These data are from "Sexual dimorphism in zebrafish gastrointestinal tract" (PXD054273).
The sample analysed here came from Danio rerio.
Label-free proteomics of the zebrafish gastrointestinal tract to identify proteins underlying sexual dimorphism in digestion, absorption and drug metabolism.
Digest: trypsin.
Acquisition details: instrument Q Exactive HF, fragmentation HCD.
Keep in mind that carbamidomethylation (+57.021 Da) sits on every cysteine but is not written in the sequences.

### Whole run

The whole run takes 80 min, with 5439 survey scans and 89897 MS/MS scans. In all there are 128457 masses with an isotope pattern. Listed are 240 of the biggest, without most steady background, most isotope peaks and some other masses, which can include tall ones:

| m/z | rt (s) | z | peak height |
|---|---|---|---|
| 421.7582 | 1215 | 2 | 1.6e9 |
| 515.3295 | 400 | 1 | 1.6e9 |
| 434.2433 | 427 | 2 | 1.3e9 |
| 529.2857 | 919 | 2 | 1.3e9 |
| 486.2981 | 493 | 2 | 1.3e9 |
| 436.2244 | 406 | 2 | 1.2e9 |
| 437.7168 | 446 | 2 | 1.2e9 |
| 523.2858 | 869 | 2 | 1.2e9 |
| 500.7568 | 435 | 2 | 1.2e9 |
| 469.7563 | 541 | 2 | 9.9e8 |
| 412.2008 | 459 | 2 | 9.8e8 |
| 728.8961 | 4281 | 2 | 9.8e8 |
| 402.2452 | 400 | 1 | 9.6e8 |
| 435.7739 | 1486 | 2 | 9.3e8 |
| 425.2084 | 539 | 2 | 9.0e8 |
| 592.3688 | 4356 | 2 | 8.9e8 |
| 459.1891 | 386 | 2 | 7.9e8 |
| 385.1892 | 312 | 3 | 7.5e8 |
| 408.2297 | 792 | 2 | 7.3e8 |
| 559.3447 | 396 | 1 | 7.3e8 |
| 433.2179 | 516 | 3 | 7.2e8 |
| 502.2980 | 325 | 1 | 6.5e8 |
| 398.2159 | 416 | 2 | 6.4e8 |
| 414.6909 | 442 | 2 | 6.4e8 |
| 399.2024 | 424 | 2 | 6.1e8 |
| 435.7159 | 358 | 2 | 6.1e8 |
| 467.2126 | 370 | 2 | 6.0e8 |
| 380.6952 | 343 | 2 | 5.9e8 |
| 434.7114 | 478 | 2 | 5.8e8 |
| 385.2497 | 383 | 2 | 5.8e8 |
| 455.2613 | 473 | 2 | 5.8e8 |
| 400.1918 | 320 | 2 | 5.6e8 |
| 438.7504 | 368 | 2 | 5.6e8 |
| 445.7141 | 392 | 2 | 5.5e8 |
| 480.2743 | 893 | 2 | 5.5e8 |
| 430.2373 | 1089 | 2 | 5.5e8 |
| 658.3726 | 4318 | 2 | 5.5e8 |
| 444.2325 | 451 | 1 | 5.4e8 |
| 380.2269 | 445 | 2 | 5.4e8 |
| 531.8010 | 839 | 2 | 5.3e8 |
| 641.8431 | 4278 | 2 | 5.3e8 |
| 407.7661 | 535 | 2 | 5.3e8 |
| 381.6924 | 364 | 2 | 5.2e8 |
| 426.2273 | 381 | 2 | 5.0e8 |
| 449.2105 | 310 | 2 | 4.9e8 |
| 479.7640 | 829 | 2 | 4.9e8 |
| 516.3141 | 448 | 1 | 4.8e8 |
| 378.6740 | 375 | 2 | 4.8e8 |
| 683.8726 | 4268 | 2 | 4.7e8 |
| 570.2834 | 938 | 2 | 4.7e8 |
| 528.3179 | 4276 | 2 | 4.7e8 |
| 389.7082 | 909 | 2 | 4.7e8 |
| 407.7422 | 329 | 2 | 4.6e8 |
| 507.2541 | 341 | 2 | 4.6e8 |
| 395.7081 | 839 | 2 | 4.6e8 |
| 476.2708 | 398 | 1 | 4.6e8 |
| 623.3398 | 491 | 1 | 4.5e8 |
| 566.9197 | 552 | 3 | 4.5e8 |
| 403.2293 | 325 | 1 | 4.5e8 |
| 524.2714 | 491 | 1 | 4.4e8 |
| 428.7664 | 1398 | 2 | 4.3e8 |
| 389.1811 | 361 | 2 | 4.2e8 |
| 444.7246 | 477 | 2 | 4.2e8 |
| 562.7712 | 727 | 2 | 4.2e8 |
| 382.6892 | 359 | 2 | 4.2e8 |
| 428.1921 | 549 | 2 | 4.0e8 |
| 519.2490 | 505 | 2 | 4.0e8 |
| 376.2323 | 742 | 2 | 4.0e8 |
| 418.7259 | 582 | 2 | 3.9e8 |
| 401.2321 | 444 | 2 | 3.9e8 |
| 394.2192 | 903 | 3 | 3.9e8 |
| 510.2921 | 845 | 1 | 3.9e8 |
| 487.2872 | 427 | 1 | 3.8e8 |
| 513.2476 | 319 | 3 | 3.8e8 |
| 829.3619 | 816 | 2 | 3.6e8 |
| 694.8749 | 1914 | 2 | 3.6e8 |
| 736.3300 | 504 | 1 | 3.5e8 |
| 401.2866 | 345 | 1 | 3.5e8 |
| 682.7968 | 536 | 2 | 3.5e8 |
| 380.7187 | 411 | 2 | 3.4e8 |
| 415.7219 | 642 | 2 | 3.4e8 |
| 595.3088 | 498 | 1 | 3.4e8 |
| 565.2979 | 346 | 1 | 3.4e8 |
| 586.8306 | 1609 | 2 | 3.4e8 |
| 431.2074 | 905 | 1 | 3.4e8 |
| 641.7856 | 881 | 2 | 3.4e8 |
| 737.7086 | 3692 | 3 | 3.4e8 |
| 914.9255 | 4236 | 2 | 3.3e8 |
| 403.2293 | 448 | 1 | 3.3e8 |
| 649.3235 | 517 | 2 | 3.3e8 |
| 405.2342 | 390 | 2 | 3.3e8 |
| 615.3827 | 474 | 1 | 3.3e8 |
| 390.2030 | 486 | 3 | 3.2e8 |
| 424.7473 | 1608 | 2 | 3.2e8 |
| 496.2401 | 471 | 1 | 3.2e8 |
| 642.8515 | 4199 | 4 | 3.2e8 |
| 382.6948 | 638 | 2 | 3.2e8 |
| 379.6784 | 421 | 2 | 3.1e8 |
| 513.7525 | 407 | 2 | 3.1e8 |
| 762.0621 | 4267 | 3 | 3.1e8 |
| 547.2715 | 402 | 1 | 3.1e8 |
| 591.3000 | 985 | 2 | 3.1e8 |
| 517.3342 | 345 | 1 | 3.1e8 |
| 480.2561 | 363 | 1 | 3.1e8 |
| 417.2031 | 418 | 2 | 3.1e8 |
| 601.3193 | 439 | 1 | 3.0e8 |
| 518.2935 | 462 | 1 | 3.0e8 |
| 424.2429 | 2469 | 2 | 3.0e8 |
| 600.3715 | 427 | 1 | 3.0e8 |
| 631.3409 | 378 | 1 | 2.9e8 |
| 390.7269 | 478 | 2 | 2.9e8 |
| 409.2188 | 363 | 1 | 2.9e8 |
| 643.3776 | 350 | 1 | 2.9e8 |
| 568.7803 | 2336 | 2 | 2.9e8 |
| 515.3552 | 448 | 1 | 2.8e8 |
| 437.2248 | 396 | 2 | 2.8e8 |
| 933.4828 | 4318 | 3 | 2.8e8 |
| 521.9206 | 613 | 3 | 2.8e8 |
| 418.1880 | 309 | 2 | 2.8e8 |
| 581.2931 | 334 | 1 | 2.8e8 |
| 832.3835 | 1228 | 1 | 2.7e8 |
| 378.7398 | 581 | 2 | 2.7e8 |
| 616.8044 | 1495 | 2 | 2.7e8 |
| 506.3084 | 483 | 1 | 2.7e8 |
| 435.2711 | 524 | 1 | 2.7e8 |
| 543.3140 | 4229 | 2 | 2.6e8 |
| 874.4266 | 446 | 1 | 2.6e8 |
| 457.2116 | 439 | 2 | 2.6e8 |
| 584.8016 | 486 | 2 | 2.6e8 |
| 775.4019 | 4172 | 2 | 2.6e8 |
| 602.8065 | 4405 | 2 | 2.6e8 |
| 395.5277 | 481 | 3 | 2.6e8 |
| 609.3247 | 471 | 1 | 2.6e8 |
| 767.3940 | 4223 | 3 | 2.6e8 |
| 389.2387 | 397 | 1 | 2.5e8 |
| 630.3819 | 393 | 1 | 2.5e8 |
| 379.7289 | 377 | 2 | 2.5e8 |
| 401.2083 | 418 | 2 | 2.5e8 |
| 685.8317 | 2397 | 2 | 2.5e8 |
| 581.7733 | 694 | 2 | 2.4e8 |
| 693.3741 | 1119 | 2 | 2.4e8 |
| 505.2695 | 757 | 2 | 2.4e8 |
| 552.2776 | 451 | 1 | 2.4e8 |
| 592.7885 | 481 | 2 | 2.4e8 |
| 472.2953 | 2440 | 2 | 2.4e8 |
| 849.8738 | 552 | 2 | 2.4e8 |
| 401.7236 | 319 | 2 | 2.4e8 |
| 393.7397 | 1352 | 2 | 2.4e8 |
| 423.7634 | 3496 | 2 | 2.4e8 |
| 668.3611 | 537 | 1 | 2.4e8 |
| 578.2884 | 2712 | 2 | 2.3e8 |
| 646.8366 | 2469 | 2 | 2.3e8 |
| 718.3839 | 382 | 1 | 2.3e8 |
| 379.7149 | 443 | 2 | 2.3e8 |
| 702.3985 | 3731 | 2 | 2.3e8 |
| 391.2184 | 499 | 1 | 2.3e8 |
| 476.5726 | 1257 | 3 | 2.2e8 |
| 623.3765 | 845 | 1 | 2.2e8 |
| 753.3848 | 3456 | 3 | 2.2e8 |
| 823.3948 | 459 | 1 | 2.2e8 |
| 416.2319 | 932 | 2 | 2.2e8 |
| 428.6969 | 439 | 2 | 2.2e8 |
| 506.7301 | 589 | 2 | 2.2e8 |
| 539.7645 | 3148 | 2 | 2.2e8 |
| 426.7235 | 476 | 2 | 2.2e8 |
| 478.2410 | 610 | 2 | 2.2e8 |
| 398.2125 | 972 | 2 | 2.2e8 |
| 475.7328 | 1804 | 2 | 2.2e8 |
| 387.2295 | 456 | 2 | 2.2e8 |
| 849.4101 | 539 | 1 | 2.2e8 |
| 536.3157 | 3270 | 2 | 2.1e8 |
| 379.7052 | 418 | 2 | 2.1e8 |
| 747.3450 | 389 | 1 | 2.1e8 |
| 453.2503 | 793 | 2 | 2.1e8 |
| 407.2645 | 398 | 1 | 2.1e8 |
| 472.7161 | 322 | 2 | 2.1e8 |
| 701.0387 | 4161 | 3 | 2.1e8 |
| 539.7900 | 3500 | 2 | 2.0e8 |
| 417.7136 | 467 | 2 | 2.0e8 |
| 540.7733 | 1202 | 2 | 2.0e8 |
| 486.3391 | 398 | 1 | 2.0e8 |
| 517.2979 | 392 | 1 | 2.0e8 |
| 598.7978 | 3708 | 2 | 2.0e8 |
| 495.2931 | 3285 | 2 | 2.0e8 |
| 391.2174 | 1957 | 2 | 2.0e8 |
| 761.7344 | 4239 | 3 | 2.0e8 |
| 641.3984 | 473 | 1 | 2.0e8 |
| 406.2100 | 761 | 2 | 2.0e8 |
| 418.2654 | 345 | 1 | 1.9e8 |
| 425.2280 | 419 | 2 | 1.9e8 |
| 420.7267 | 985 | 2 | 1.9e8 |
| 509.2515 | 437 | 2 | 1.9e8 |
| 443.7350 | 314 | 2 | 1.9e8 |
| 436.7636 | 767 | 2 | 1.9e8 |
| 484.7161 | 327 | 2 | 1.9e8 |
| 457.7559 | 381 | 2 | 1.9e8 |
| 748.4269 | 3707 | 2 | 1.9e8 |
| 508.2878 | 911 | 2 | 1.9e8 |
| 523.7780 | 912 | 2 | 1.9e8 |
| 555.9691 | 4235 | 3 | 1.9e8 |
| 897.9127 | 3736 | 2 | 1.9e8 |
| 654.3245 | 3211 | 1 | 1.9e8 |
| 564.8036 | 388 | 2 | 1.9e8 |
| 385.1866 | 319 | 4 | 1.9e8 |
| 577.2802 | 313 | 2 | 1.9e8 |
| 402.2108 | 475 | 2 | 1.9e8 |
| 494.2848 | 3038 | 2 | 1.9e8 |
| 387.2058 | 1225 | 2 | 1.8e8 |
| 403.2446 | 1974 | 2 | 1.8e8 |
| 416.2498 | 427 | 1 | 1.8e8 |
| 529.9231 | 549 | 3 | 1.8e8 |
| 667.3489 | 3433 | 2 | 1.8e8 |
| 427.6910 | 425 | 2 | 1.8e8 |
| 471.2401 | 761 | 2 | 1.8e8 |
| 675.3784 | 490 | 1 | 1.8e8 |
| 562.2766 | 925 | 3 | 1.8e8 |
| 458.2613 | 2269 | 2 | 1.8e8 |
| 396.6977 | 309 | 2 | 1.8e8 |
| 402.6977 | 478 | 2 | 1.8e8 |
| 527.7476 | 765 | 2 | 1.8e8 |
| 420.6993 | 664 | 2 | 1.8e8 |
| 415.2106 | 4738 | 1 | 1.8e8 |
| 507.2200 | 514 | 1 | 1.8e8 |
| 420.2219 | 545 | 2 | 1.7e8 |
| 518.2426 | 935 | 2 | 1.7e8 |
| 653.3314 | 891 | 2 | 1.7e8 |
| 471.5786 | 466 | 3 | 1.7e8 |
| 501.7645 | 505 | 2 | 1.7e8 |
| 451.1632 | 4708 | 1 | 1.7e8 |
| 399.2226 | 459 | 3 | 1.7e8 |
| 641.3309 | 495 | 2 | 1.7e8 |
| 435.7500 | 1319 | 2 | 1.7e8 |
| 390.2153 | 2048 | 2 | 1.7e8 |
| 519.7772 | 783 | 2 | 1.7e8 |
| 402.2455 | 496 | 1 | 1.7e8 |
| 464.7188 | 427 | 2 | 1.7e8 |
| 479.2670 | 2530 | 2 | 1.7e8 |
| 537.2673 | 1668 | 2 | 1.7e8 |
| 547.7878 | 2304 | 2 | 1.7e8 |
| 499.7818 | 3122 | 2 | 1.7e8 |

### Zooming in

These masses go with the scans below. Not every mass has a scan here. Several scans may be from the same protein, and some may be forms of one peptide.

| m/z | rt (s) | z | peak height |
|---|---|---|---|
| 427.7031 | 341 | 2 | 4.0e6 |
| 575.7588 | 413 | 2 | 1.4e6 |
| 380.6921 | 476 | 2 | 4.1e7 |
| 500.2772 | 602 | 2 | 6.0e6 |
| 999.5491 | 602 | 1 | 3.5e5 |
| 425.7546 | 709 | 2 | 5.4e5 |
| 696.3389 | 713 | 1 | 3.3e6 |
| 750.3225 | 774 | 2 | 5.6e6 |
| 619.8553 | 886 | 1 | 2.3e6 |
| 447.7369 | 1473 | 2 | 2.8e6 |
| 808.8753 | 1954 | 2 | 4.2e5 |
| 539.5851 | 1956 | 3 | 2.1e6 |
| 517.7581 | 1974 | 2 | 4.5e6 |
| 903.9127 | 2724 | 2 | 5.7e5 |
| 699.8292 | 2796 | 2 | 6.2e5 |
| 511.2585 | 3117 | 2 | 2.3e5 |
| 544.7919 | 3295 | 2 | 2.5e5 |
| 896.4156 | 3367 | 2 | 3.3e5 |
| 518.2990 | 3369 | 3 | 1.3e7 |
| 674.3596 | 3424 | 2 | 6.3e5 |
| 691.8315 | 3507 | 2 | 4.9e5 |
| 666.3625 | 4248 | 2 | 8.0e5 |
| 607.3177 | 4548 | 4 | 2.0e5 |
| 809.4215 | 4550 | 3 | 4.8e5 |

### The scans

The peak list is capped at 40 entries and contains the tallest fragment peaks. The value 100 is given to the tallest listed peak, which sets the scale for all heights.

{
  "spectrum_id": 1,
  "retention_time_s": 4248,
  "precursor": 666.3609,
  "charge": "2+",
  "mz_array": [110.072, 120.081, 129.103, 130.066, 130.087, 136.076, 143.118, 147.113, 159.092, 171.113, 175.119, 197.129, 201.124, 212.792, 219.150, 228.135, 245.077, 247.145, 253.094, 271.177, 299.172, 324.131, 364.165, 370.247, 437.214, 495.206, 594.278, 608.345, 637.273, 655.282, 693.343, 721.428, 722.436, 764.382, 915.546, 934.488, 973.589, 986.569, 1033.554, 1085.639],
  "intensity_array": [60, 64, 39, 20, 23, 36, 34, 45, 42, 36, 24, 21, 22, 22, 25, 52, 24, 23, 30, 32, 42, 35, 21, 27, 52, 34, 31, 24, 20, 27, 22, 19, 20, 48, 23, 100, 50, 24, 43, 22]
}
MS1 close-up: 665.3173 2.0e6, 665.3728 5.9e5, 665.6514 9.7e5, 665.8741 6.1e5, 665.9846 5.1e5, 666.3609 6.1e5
Assignments:
129.103 y1-H2O
130.087 y1-NH3
143.118 a2
147.113 y1
171.113 b2
228.135 b3
271.177 a4
299.172 b4
364.165 y3
495.206 y4
594.278 y5
693.343 y6
764.382 y7
934.488 y9
1033.554 y10
Shortlist:
1. GLGAVGLAVVMGCK (99%)
Source protein: S-(hydroxymethyl)glutathione dehydrogenase (adh5, Q6NXA6)

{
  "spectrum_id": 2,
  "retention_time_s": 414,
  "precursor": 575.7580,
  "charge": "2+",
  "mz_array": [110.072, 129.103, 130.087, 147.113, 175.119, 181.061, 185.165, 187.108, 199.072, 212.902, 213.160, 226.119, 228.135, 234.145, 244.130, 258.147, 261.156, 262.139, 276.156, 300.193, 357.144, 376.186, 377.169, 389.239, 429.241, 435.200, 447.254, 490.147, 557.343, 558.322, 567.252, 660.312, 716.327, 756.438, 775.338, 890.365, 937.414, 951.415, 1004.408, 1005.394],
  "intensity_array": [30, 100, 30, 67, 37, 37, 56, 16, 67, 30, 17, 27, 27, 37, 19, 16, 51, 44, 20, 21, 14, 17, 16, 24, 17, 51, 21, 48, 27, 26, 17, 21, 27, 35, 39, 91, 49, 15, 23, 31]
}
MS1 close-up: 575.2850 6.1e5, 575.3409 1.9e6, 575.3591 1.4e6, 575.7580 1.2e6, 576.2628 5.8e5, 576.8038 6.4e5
Assignments:
129.103 y1-H2O
130.087 y1-NH3
147.113 y1
244.130 y2-NH3
261.156 y2
376.186 y3
435.200 b3
567.252 precursor-NH3^2+
660.312 b5
716.327 y6
775.338 b6
890.365 b7
1004.408 b8
Shortlist:
1. YRDPQDDNK (99%)
Source protein: DCN1-like protein (dcun1d1, Q6PFJ2)

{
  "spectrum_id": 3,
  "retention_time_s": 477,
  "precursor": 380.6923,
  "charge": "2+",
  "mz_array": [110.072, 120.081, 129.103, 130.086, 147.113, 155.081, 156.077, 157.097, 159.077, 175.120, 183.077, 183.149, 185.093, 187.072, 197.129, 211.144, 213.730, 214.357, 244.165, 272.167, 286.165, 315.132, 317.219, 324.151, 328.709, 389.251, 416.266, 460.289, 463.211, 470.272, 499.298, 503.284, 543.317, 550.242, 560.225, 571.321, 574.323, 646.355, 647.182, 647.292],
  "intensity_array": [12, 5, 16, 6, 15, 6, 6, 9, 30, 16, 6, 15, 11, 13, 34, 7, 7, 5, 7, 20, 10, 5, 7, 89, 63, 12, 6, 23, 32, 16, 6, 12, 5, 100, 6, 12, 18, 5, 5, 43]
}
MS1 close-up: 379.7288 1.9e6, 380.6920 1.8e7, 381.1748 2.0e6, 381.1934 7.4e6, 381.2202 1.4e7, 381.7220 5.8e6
Assignments:
157.097 int(PS-CO)
175.120 y1
183.149 a2
185.093 int(PS)
211.144 b2
324.151 y6^2+
463.211 y4
550.242 y5
647.292 y6
Shortlist:
1. LPSGACR (65%)
Source protein: Angio-associated migratory cell protein (aamp, Q6NW65), if the peptide is right

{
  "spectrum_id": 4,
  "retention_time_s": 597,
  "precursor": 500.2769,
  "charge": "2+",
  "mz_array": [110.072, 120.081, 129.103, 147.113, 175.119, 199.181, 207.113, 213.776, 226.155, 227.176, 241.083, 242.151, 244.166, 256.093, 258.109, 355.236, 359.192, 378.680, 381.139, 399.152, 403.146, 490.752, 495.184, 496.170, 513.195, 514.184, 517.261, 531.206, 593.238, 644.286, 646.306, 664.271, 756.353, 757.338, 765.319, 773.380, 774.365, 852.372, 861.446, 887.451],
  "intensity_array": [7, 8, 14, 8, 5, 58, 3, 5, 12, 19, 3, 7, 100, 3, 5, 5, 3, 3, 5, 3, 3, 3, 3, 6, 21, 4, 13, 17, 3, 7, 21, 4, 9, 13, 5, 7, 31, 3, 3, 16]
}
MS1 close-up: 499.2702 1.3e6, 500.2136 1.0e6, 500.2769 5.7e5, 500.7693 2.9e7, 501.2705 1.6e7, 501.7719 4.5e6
Assignments:
129.103 y1-H2O
147.113 y1
199.181 a2
226.155 y2-H2O
227.176 b2
244.166 y2
378.680 y7-NH3^2+
756.353 y7-NH3
773.380 y7
Shortlist:
1. LLESAQNPK (90%)
Source protein: Transcription elongation factor A protein 3 isoform X1 (tcea3, A0A8M2B4P3)

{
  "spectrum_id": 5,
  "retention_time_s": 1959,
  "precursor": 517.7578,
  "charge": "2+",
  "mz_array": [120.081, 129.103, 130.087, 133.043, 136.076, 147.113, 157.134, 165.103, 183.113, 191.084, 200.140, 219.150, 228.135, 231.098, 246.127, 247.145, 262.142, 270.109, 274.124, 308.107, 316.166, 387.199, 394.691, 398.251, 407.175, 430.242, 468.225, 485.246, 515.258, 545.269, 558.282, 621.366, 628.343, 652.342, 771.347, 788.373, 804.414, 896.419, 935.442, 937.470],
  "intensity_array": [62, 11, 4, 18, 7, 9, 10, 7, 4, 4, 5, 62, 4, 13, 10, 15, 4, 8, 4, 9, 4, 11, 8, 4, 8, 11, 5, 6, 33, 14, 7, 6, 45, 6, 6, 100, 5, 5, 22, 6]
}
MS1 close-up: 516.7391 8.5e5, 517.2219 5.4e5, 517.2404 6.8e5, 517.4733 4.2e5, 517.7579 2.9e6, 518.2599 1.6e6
Assignments:
120.081 imm F
133.043 imm C(cam)
219.150 a2
231.098 y2
246.127 int(CL-CO)
247.145 b2
274.124 int(CL)
308.107 int(FC)
387.199 y3
394.691 y6^2+
398.251 int(LQR)
407.175 b3
468.225 y7^2+
515.258 y4
558.282 int(CLQR)
628.343 y5
771.347 y6-NH3
788.373 y6
804.414 b6
935.442 y7
Shortlist:
1. VFCLQRPD (99%)
Source protein: Angio-associated migratory cell protein (aamp, Q6NW65)

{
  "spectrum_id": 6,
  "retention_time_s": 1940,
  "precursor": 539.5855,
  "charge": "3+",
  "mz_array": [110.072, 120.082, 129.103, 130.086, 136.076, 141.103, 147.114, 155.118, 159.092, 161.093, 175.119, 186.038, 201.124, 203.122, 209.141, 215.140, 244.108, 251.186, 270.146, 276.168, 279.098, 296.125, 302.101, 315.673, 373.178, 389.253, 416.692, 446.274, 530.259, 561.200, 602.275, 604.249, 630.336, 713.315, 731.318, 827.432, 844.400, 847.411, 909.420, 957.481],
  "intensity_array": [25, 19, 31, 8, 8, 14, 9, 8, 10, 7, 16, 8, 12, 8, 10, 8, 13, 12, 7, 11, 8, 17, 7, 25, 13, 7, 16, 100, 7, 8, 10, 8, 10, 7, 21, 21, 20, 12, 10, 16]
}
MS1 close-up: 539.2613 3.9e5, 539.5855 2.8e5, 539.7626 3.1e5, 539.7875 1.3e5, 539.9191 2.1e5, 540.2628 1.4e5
Assignments:
110.072 imm H
129.103 y1-H2O
130.086 y1-NH3
147.114 y1
302.101 int(DGE)
561.200 b5
602.275 y5
731.318 y6
844.400 y7
957.481 y8
Shortlist:
1. VCDGEVLLECTGHK (90%)
Source protein: Angio-associated migratory cell protein (aamp, Q6NW65)

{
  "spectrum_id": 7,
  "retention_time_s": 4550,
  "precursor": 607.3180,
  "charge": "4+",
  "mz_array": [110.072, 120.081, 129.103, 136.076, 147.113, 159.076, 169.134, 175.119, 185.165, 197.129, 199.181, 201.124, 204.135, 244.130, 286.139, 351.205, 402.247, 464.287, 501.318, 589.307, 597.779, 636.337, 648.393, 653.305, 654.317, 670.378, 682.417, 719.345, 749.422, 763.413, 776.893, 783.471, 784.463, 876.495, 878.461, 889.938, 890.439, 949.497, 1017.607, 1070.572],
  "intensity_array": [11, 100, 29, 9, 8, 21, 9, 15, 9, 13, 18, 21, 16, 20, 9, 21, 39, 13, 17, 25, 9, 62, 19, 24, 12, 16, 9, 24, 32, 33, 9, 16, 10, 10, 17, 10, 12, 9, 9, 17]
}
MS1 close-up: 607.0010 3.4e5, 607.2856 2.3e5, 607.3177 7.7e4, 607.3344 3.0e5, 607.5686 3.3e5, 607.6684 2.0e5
Assignments:
110.072 imm H
120.081 imm F
175.119 y1
244.130 b3
402.247 y3
501.318 y4
648.393 y5
719.345 b14^2+
763.413 y6
876.495 y7
889.938 b17^2+
890.439 b17^2+ isotope
Shortlist:
1. SGVLVSEFHGHSAEILDFVLNR (90%)
Source protein: Angio-associated migratory cell protein (aamp, Q6NW65)

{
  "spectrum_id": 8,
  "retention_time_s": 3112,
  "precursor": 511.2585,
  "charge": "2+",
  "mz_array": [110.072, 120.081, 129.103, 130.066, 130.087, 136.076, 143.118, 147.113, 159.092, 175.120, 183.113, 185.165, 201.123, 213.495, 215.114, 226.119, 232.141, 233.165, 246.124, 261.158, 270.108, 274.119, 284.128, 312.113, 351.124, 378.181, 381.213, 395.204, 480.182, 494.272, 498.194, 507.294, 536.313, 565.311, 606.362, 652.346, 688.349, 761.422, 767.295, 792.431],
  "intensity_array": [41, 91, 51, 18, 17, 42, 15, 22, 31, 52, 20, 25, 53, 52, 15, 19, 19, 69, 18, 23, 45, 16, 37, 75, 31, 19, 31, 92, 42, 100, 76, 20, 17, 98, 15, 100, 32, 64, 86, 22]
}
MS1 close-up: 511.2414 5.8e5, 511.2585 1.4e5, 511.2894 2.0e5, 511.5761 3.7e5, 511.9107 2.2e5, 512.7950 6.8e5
Assignments:
120.081 imm F
129.103 y1-H2O
130.087 y1-NH3
147.113 y1
159.092 imm W
261.158 y3
507.294 y5
606.362 y6
Shortlist:
1. DNWVFVGGK (99%)
Source protein: Protein FAM3C (fam3c, Q7ZYY4)

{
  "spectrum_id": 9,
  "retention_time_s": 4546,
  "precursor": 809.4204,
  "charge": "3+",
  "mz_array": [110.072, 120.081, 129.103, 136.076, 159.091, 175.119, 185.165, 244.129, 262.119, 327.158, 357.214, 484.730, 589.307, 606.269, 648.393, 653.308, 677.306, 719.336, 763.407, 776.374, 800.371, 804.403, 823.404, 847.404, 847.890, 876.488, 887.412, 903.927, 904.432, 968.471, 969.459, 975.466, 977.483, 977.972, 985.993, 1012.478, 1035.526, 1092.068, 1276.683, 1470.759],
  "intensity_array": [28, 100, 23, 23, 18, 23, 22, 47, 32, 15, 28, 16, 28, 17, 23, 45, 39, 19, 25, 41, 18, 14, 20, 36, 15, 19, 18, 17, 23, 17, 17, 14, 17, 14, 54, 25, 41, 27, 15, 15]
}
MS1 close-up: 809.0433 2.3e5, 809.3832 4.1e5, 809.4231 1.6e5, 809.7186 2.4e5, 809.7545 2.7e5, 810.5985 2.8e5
Same neutral mass as scan 7, in a different charge state and at about the same time. Recurring here: scan 7's b3, b14^2+, y1, y5, y6 and y7.
Assignments:
110.072 imm H
120.081 imm F
175.119 y1
244.129 b3
357.214 b4
648.393 y5
719.336 b14^2+
763.407 y6
804.403 y14^2+
876.488 y7
977.483 y17-NH3^2+
985.993 y17^2+
1035.526 y18^2+
1092.068 y19^2+
1276.683 y11
1470.759 y13
Shortlist:
1. SGVLVSEFHGHSAEILDFVLNR (99%)
Source protein: Angio-associated migratory cell protein (aamp, Q6NW65)

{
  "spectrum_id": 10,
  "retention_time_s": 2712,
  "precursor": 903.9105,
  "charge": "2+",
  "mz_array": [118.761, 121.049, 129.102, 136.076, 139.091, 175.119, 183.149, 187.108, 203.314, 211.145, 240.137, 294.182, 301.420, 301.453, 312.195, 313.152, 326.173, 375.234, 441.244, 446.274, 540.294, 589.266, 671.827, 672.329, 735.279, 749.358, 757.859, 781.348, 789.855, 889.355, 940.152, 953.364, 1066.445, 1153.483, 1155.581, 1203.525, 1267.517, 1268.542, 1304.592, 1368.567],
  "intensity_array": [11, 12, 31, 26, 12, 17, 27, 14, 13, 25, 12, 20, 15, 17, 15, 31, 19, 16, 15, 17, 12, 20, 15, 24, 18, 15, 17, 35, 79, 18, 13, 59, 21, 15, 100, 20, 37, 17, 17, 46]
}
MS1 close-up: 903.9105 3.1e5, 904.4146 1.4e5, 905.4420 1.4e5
Assignments:
175.119 y1
326.173 b3
540.294 b5
735.279 y7
757.859 y15-CH4SO^2+
781.348 y15-NH3^2+
789.855 y15^2+
953.364 y9
1066.445 y10
1153.483 y11
1203.525 y12-CH4SO
1267.517 y12
1368.567 y13
Shortlist:
1. LDPLTNSLAM(ox)SGGEDDR (99%)
Source protein: Angio-associated migratory cell protein (aamp, Q6NW65)

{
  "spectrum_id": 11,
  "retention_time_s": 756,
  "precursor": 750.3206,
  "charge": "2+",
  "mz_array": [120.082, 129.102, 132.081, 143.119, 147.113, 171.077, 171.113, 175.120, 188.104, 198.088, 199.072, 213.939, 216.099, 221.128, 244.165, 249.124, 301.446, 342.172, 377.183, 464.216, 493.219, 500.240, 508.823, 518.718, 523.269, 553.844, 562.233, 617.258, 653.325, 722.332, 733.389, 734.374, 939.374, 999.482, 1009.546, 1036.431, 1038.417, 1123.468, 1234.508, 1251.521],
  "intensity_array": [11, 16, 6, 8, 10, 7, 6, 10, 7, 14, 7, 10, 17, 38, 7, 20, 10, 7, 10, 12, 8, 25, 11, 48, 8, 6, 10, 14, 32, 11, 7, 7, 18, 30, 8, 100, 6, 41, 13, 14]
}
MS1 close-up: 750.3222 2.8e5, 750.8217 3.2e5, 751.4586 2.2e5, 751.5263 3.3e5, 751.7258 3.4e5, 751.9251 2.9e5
Assignments:
120.082 imm F
175.120 y1
188.104 int(QS-CO)
198.088 int(QS-H2O)
216.099 int(QS)
221.128 a2
249.124 b2
377.183 b3
464.216 b4
493.219 y4
518.718 y9^2+
562.233 y10^2+
617.258 y11-H2O^2+
722.332 y6
939.374 y8
1036.431 y9
1123.468 y10
1234.508 y11-NH3
1251.521 y11
Shortlist:
1. TFQSPGCQTTCGR (99%)
Source protein: Angio-associated migratory cell protein (aamp, Q6NW65)

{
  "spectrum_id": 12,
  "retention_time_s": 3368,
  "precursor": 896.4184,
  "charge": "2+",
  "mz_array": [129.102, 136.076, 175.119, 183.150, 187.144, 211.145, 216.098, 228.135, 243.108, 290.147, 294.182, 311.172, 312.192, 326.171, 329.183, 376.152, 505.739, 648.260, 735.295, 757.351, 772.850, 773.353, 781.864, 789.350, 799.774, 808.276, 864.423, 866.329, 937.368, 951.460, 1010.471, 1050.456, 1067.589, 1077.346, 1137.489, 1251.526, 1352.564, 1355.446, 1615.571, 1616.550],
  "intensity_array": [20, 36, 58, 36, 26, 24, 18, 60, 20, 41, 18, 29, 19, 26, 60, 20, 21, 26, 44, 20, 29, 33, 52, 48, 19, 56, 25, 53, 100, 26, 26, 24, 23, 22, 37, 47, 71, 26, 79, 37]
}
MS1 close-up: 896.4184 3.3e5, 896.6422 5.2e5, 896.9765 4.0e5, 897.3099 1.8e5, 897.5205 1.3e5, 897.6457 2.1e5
Assignments:
175.119 y1
183.150 int(PL-CO)
211.145 int(PL)
216.098 int(TN)
290.147 y2
294.182 int(PLT-H2O)
311.172 int(LTN-H2O)
312.192 int(PLT)
326.171 b3
329.183 int(LTN)
648.260 y6
735.295 y7
772.850 y15-H2O^2+
773.353 y15-NH3^2+
781.864 y15^2+
866.329 y8
937.368 y9
1050.456 y10
1137.489 y11
1251.526 y12
1352.564 y13
Shortlist:
1. LDPLTNSLAMSGGEDDR with an M+1 precursor (99%)
Source protein: Angio-associated migratory cell protein (aamp, Q6NW65)

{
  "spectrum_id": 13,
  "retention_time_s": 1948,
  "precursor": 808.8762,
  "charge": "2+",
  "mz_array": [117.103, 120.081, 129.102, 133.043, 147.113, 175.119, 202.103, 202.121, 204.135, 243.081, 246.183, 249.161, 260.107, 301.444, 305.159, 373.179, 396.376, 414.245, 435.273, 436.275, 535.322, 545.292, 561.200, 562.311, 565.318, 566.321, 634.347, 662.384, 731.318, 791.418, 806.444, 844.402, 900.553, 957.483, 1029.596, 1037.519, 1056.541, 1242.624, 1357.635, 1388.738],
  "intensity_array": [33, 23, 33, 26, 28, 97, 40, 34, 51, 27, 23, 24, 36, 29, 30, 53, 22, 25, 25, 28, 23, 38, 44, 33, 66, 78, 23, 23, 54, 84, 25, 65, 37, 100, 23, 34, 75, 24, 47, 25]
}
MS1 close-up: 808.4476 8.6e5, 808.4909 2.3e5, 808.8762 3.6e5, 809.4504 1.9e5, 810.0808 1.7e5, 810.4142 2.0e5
Same neutral mass as scan 6, in a different charge state and at about the same time. Recurring here: that scan's b5, y1, y6, y7 and y8.
Assignments:
129.102 y1-H2O
133.043 imm C(cam)
147.113 y1
260.107 b2
561.200 b5
731.318 y6
844.402 y7
957.483 y8
1056.541 y9
1242.624 y11
1357.635 y12
Shortlist:
1. VCDGEVLLECTGHK (99%)
Source protein: Angio-associated migratory cell protein (aamp, Q6NW65)

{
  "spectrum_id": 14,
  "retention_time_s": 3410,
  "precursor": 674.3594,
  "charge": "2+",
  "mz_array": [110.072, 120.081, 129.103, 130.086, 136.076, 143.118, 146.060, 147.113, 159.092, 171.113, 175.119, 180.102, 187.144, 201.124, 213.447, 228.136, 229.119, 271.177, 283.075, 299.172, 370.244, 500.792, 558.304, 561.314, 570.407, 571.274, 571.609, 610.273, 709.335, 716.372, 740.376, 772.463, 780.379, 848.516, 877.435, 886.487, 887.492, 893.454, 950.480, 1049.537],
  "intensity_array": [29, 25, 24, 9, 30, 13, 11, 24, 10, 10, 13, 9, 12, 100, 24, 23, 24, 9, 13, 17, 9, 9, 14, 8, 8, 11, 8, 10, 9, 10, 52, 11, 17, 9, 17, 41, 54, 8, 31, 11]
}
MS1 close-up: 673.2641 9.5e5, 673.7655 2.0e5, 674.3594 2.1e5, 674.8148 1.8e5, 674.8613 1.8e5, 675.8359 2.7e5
Compared with scan 1, this peptide measures about 16.00 Da heavier. The peaks in common include that scan's b2, b3, b4 and y1. Moved by the same mass: scan 1's y5 to 610.273, y6 to 709.335, y7 to 780.379, y9 to 950.480, y10 to 1049.537.
Assignments:
129.103 y1-H2O
130.086 y1-NH3
143.118 a2
147.113 y1
171.113 b2
228.136 b3
271.177 a4
299.172 b4
610.273 y5
709.335 y6
716.372 y7-CH4SO
780.379 y7
886.487 y9-CH4SO
893.454 y8
950.480 y9
1049.537 y10
Shortlist:
1. GLGAVGLAVVM(ox)GCK (99%)
Source protein: S-(hydroxymethyl)glutathione dehydrogenase (adh5, Q6NXA6)

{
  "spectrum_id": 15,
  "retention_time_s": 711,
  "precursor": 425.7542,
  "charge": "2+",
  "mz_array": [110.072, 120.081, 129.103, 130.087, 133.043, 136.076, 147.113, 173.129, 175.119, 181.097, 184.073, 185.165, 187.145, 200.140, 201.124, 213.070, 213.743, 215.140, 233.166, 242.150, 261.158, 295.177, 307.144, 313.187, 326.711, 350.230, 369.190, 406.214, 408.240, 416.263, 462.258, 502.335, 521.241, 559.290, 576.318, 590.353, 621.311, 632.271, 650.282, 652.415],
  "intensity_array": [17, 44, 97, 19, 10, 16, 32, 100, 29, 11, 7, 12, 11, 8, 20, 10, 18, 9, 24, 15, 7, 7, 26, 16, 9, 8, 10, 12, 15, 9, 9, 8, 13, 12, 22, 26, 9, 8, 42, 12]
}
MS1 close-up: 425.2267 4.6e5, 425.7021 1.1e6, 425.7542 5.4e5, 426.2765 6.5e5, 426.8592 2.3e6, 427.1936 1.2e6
Assignments:
120.081 imm F
129.103 y1-H2O
130.087 y1-NH3
147.113 y1
233.166 a2
261.158 b2
462.258 y4
590.353 y5
Shortlist:
1. FIKDSLK (90%)
Source protein: Proton-coupled zinc antiporter SLC30A5 (slc30a5, Q6DG36)

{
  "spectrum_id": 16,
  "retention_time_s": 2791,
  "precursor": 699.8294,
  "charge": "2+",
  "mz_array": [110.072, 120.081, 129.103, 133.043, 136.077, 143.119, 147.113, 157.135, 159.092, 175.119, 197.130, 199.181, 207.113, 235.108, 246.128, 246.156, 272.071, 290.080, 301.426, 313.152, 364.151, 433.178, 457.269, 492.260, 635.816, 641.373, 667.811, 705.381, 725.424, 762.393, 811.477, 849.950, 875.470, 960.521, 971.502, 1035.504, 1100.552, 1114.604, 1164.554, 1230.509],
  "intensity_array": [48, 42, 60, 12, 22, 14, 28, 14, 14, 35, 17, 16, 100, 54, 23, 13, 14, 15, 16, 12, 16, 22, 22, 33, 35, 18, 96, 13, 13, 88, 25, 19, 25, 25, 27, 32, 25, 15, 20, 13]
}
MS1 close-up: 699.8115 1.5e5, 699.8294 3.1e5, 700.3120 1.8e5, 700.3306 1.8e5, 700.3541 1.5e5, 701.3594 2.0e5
Assignments:
120.081 imm F
133.043 imm C(cam)
175.119 y1
207.113 a2
235.108 b2
364.151 b3
492.260 y4
641.373 y6-CH4SO
705.381 y6
762.393 y7
811.477 y8-CH4SO
875.470 y8
1035.504 y9
1100.552 y10-CH4SO
1164.554 y10
Shortlist:
1. SFECIGNVGIM(ox)R (99%)
Source protein: S-(hydroxymethyl)glutathione dehydrogenase (adh5, Q6NXA6)

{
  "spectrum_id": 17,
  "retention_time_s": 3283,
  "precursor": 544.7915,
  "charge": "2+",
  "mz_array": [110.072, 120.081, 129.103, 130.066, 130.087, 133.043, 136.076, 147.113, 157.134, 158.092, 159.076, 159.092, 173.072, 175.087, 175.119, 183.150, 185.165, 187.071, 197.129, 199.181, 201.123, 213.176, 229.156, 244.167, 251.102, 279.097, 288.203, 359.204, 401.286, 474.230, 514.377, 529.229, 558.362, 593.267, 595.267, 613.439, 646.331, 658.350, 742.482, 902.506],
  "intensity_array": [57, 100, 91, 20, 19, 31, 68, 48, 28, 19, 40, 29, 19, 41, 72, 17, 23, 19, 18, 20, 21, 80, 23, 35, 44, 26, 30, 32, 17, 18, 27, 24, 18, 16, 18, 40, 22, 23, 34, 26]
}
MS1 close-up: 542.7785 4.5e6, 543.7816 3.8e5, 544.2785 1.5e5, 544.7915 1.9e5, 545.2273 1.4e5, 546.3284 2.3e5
Assignments:
133.043 imm C(cam)
158.092 y1-NH3
159.076 a2
175.119 y1
187.071 b2
288.203 y2
401.286 y3
514.377 y4
613.439 y5
742.482 y6
902.506 y7
Shortlist:
1. DACEVLLLR (99%)
Source protein: Proton-coupled zinc antiporter SLC30A5 (slc30a5, Q6DG36)

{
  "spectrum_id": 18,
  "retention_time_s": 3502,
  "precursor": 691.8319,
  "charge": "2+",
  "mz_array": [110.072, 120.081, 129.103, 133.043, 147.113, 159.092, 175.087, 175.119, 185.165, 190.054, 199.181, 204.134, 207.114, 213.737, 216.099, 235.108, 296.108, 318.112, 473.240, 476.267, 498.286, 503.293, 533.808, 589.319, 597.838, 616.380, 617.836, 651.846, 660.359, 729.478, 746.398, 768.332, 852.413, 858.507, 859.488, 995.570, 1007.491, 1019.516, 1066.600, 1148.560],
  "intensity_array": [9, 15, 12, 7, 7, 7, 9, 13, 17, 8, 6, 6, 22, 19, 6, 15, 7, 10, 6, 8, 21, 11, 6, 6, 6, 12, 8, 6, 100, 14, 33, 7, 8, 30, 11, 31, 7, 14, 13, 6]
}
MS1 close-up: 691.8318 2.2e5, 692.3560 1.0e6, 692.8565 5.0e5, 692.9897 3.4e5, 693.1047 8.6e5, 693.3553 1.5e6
Compared with scan 16, this peptide measures about 15.99 Da lighter. Recurring here: that scan's b2 and y1. Shifted by that mass: that scan's y4 to 476.267, y7 to 746.398, y8 to 859.488, y9 to 1019.516, y10 to 1148.560.
Assignments:
120.081 imm F
133.043 imm C(cam)
175.119 y1
207.114 a2
235.108 b2
476.267 y4
746.398 y7
859.488 y8
1019.516 y9
1148.560 y10
Shortlist:
1. SFECIGNVGIMR (99%)
Source protein: S-(hydroxymethyl)glutathione dehydrogenase (adh5, Q6NXA6)

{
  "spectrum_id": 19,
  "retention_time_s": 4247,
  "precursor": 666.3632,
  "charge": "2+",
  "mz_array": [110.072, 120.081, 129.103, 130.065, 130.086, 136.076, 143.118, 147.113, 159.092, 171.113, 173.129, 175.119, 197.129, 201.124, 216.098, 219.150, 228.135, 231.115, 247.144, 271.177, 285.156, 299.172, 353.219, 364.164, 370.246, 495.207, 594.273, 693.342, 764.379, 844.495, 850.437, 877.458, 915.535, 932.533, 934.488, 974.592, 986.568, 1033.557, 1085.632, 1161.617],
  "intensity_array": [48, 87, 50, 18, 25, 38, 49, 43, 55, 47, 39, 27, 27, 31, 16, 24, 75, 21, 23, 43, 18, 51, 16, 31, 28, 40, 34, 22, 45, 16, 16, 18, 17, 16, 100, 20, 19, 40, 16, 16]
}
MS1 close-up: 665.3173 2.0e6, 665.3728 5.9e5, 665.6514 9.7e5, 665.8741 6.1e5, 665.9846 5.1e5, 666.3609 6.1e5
Same precursor as scan 1 and at about the same time. The peaks in common include that scan's y1, y3, y4, y5, y6, y7, y9 and y10.
Assignments:
129.103 y1-H2O
130.086 y1-NH3
143.118 a2
147.113 y1
171.113 b2
228.135 b3
231.115 int(VM)
271.177 a4
285.156 int(GAVG)
299.172 b4
364.164 y3
495.207 y4
594.273 y5
693.342 y6
764.379 y7
877.458 y8
934.488 y9
1033.557 y10
1161.617 y12
Shortlist:
1. GLGAVGLAVVMGCK (99%)
Source protein: S-(hydroxymethyl)glutathione dehydrogenase (adh5, Q6NXA6)

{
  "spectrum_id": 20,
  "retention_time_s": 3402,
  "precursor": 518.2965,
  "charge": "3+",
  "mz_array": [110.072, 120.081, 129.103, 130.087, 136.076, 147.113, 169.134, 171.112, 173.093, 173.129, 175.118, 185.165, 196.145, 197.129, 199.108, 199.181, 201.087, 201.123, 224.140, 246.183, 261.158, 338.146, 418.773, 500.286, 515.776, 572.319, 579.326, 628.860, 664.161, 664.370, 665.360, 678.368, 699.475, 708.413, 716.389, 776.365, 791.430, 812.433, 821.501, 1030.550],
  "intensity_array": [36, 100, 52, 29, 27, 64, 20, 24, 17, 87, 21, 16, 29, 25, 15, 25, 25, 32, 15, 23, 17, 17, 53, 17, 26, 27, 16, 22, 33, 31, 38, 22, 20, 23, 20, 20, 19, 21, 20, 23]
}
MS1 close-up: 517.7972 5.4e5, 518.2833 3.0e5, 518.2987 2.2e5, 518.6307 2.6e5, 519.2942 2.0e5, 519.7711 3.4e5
Assignments: none
Shortlist: unknown

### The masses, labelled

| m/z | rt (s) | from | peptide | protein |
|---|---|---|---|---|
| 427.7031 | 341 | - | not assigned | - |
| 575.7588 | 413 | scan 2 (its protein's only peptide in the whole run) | YRDPQDDNK | dcun1d1 (rests on one peptide) |
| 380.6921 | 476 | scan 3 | LPSGACR (uncertain) | aamp, if the peptide is right |
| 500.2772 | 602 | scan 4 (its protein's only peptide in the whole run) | LLESAQNPK | tcea3 (rests on one peptide) |
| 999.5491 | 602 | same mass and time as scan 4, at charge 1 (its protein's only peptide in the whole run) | LLESAQNPK | tcea3 (rests on one peptide) |
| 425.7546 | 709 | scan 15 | FIKDSLK | slc30a5 |
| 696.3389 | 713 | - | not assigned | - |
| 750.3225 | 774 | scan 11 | TFQSPGCQTTCGR | aamp |
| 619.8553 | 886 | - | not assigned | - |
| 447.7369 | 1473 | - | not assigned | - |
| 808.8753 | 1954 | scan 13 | VCDGEVLLECTGHK | aamp |
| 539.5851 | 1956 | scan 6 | VCDGEVLLECTGHK | aamp |
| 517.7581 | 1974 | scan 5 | VFCLQRPD | aamp |
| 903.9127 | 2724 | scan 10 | LDPLTNSLAM(ox)SGGEDDR | aamp |
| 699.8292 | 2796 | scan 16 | SFECIGNVGIM(ox)R | adh5 |
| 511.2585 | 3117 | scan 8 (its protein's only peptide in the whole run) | DNWVFVGGK | fam3c (rests on one peptide) |
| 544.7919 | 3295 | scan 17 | DACEVLLLR | slc30a5 |
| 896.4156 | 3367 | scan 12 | LDPLTNSLAMSGGEDDR with an M+1 precursor | aamp |
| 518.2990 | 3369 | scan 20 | not assigned | - |
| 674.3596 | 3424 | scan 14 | GLGAVGLAVVM(ox)GCK | adh5 |
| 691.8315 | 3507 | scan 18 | SFECIGNVGIMR | adh5 |
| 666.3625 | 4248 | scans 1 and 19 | GLGAVGLAVVMGCK | adh5 |
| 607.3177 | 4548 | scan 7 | SGVLVSEFHGHSAEILDFVLNR | aamp |
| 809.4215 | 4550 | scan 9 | SGVLVSEFHGHSAEILDFVLNR | aamp |

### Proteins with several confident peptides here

- Scans 1, 14, 16, 18 and 19: 2 peptides of S-(hydroxymethyl)glutathione dehydrogenase (adh5, Q6NXA6). These scans cover residues 201-214 and 267-278 of its 376 residues.
- Scans 5, 6, 7, 9, 10, 11, 12 and 13: 5 peptides of Angio-associated migratory cell protein (aamp, Q6NW65). These scans cover residues 90-106, 112-125, 201-213, 375-396 and 412-419 of its 420 residues. Scan 3 may belong here too.
- Scans 15 and 17: 2 peptides of Proton-coupled zinc antiporter SLC30A5 (slc30a5, Q6DG36). These scans cover residues 398-404 and 653-661 of its 775 residues.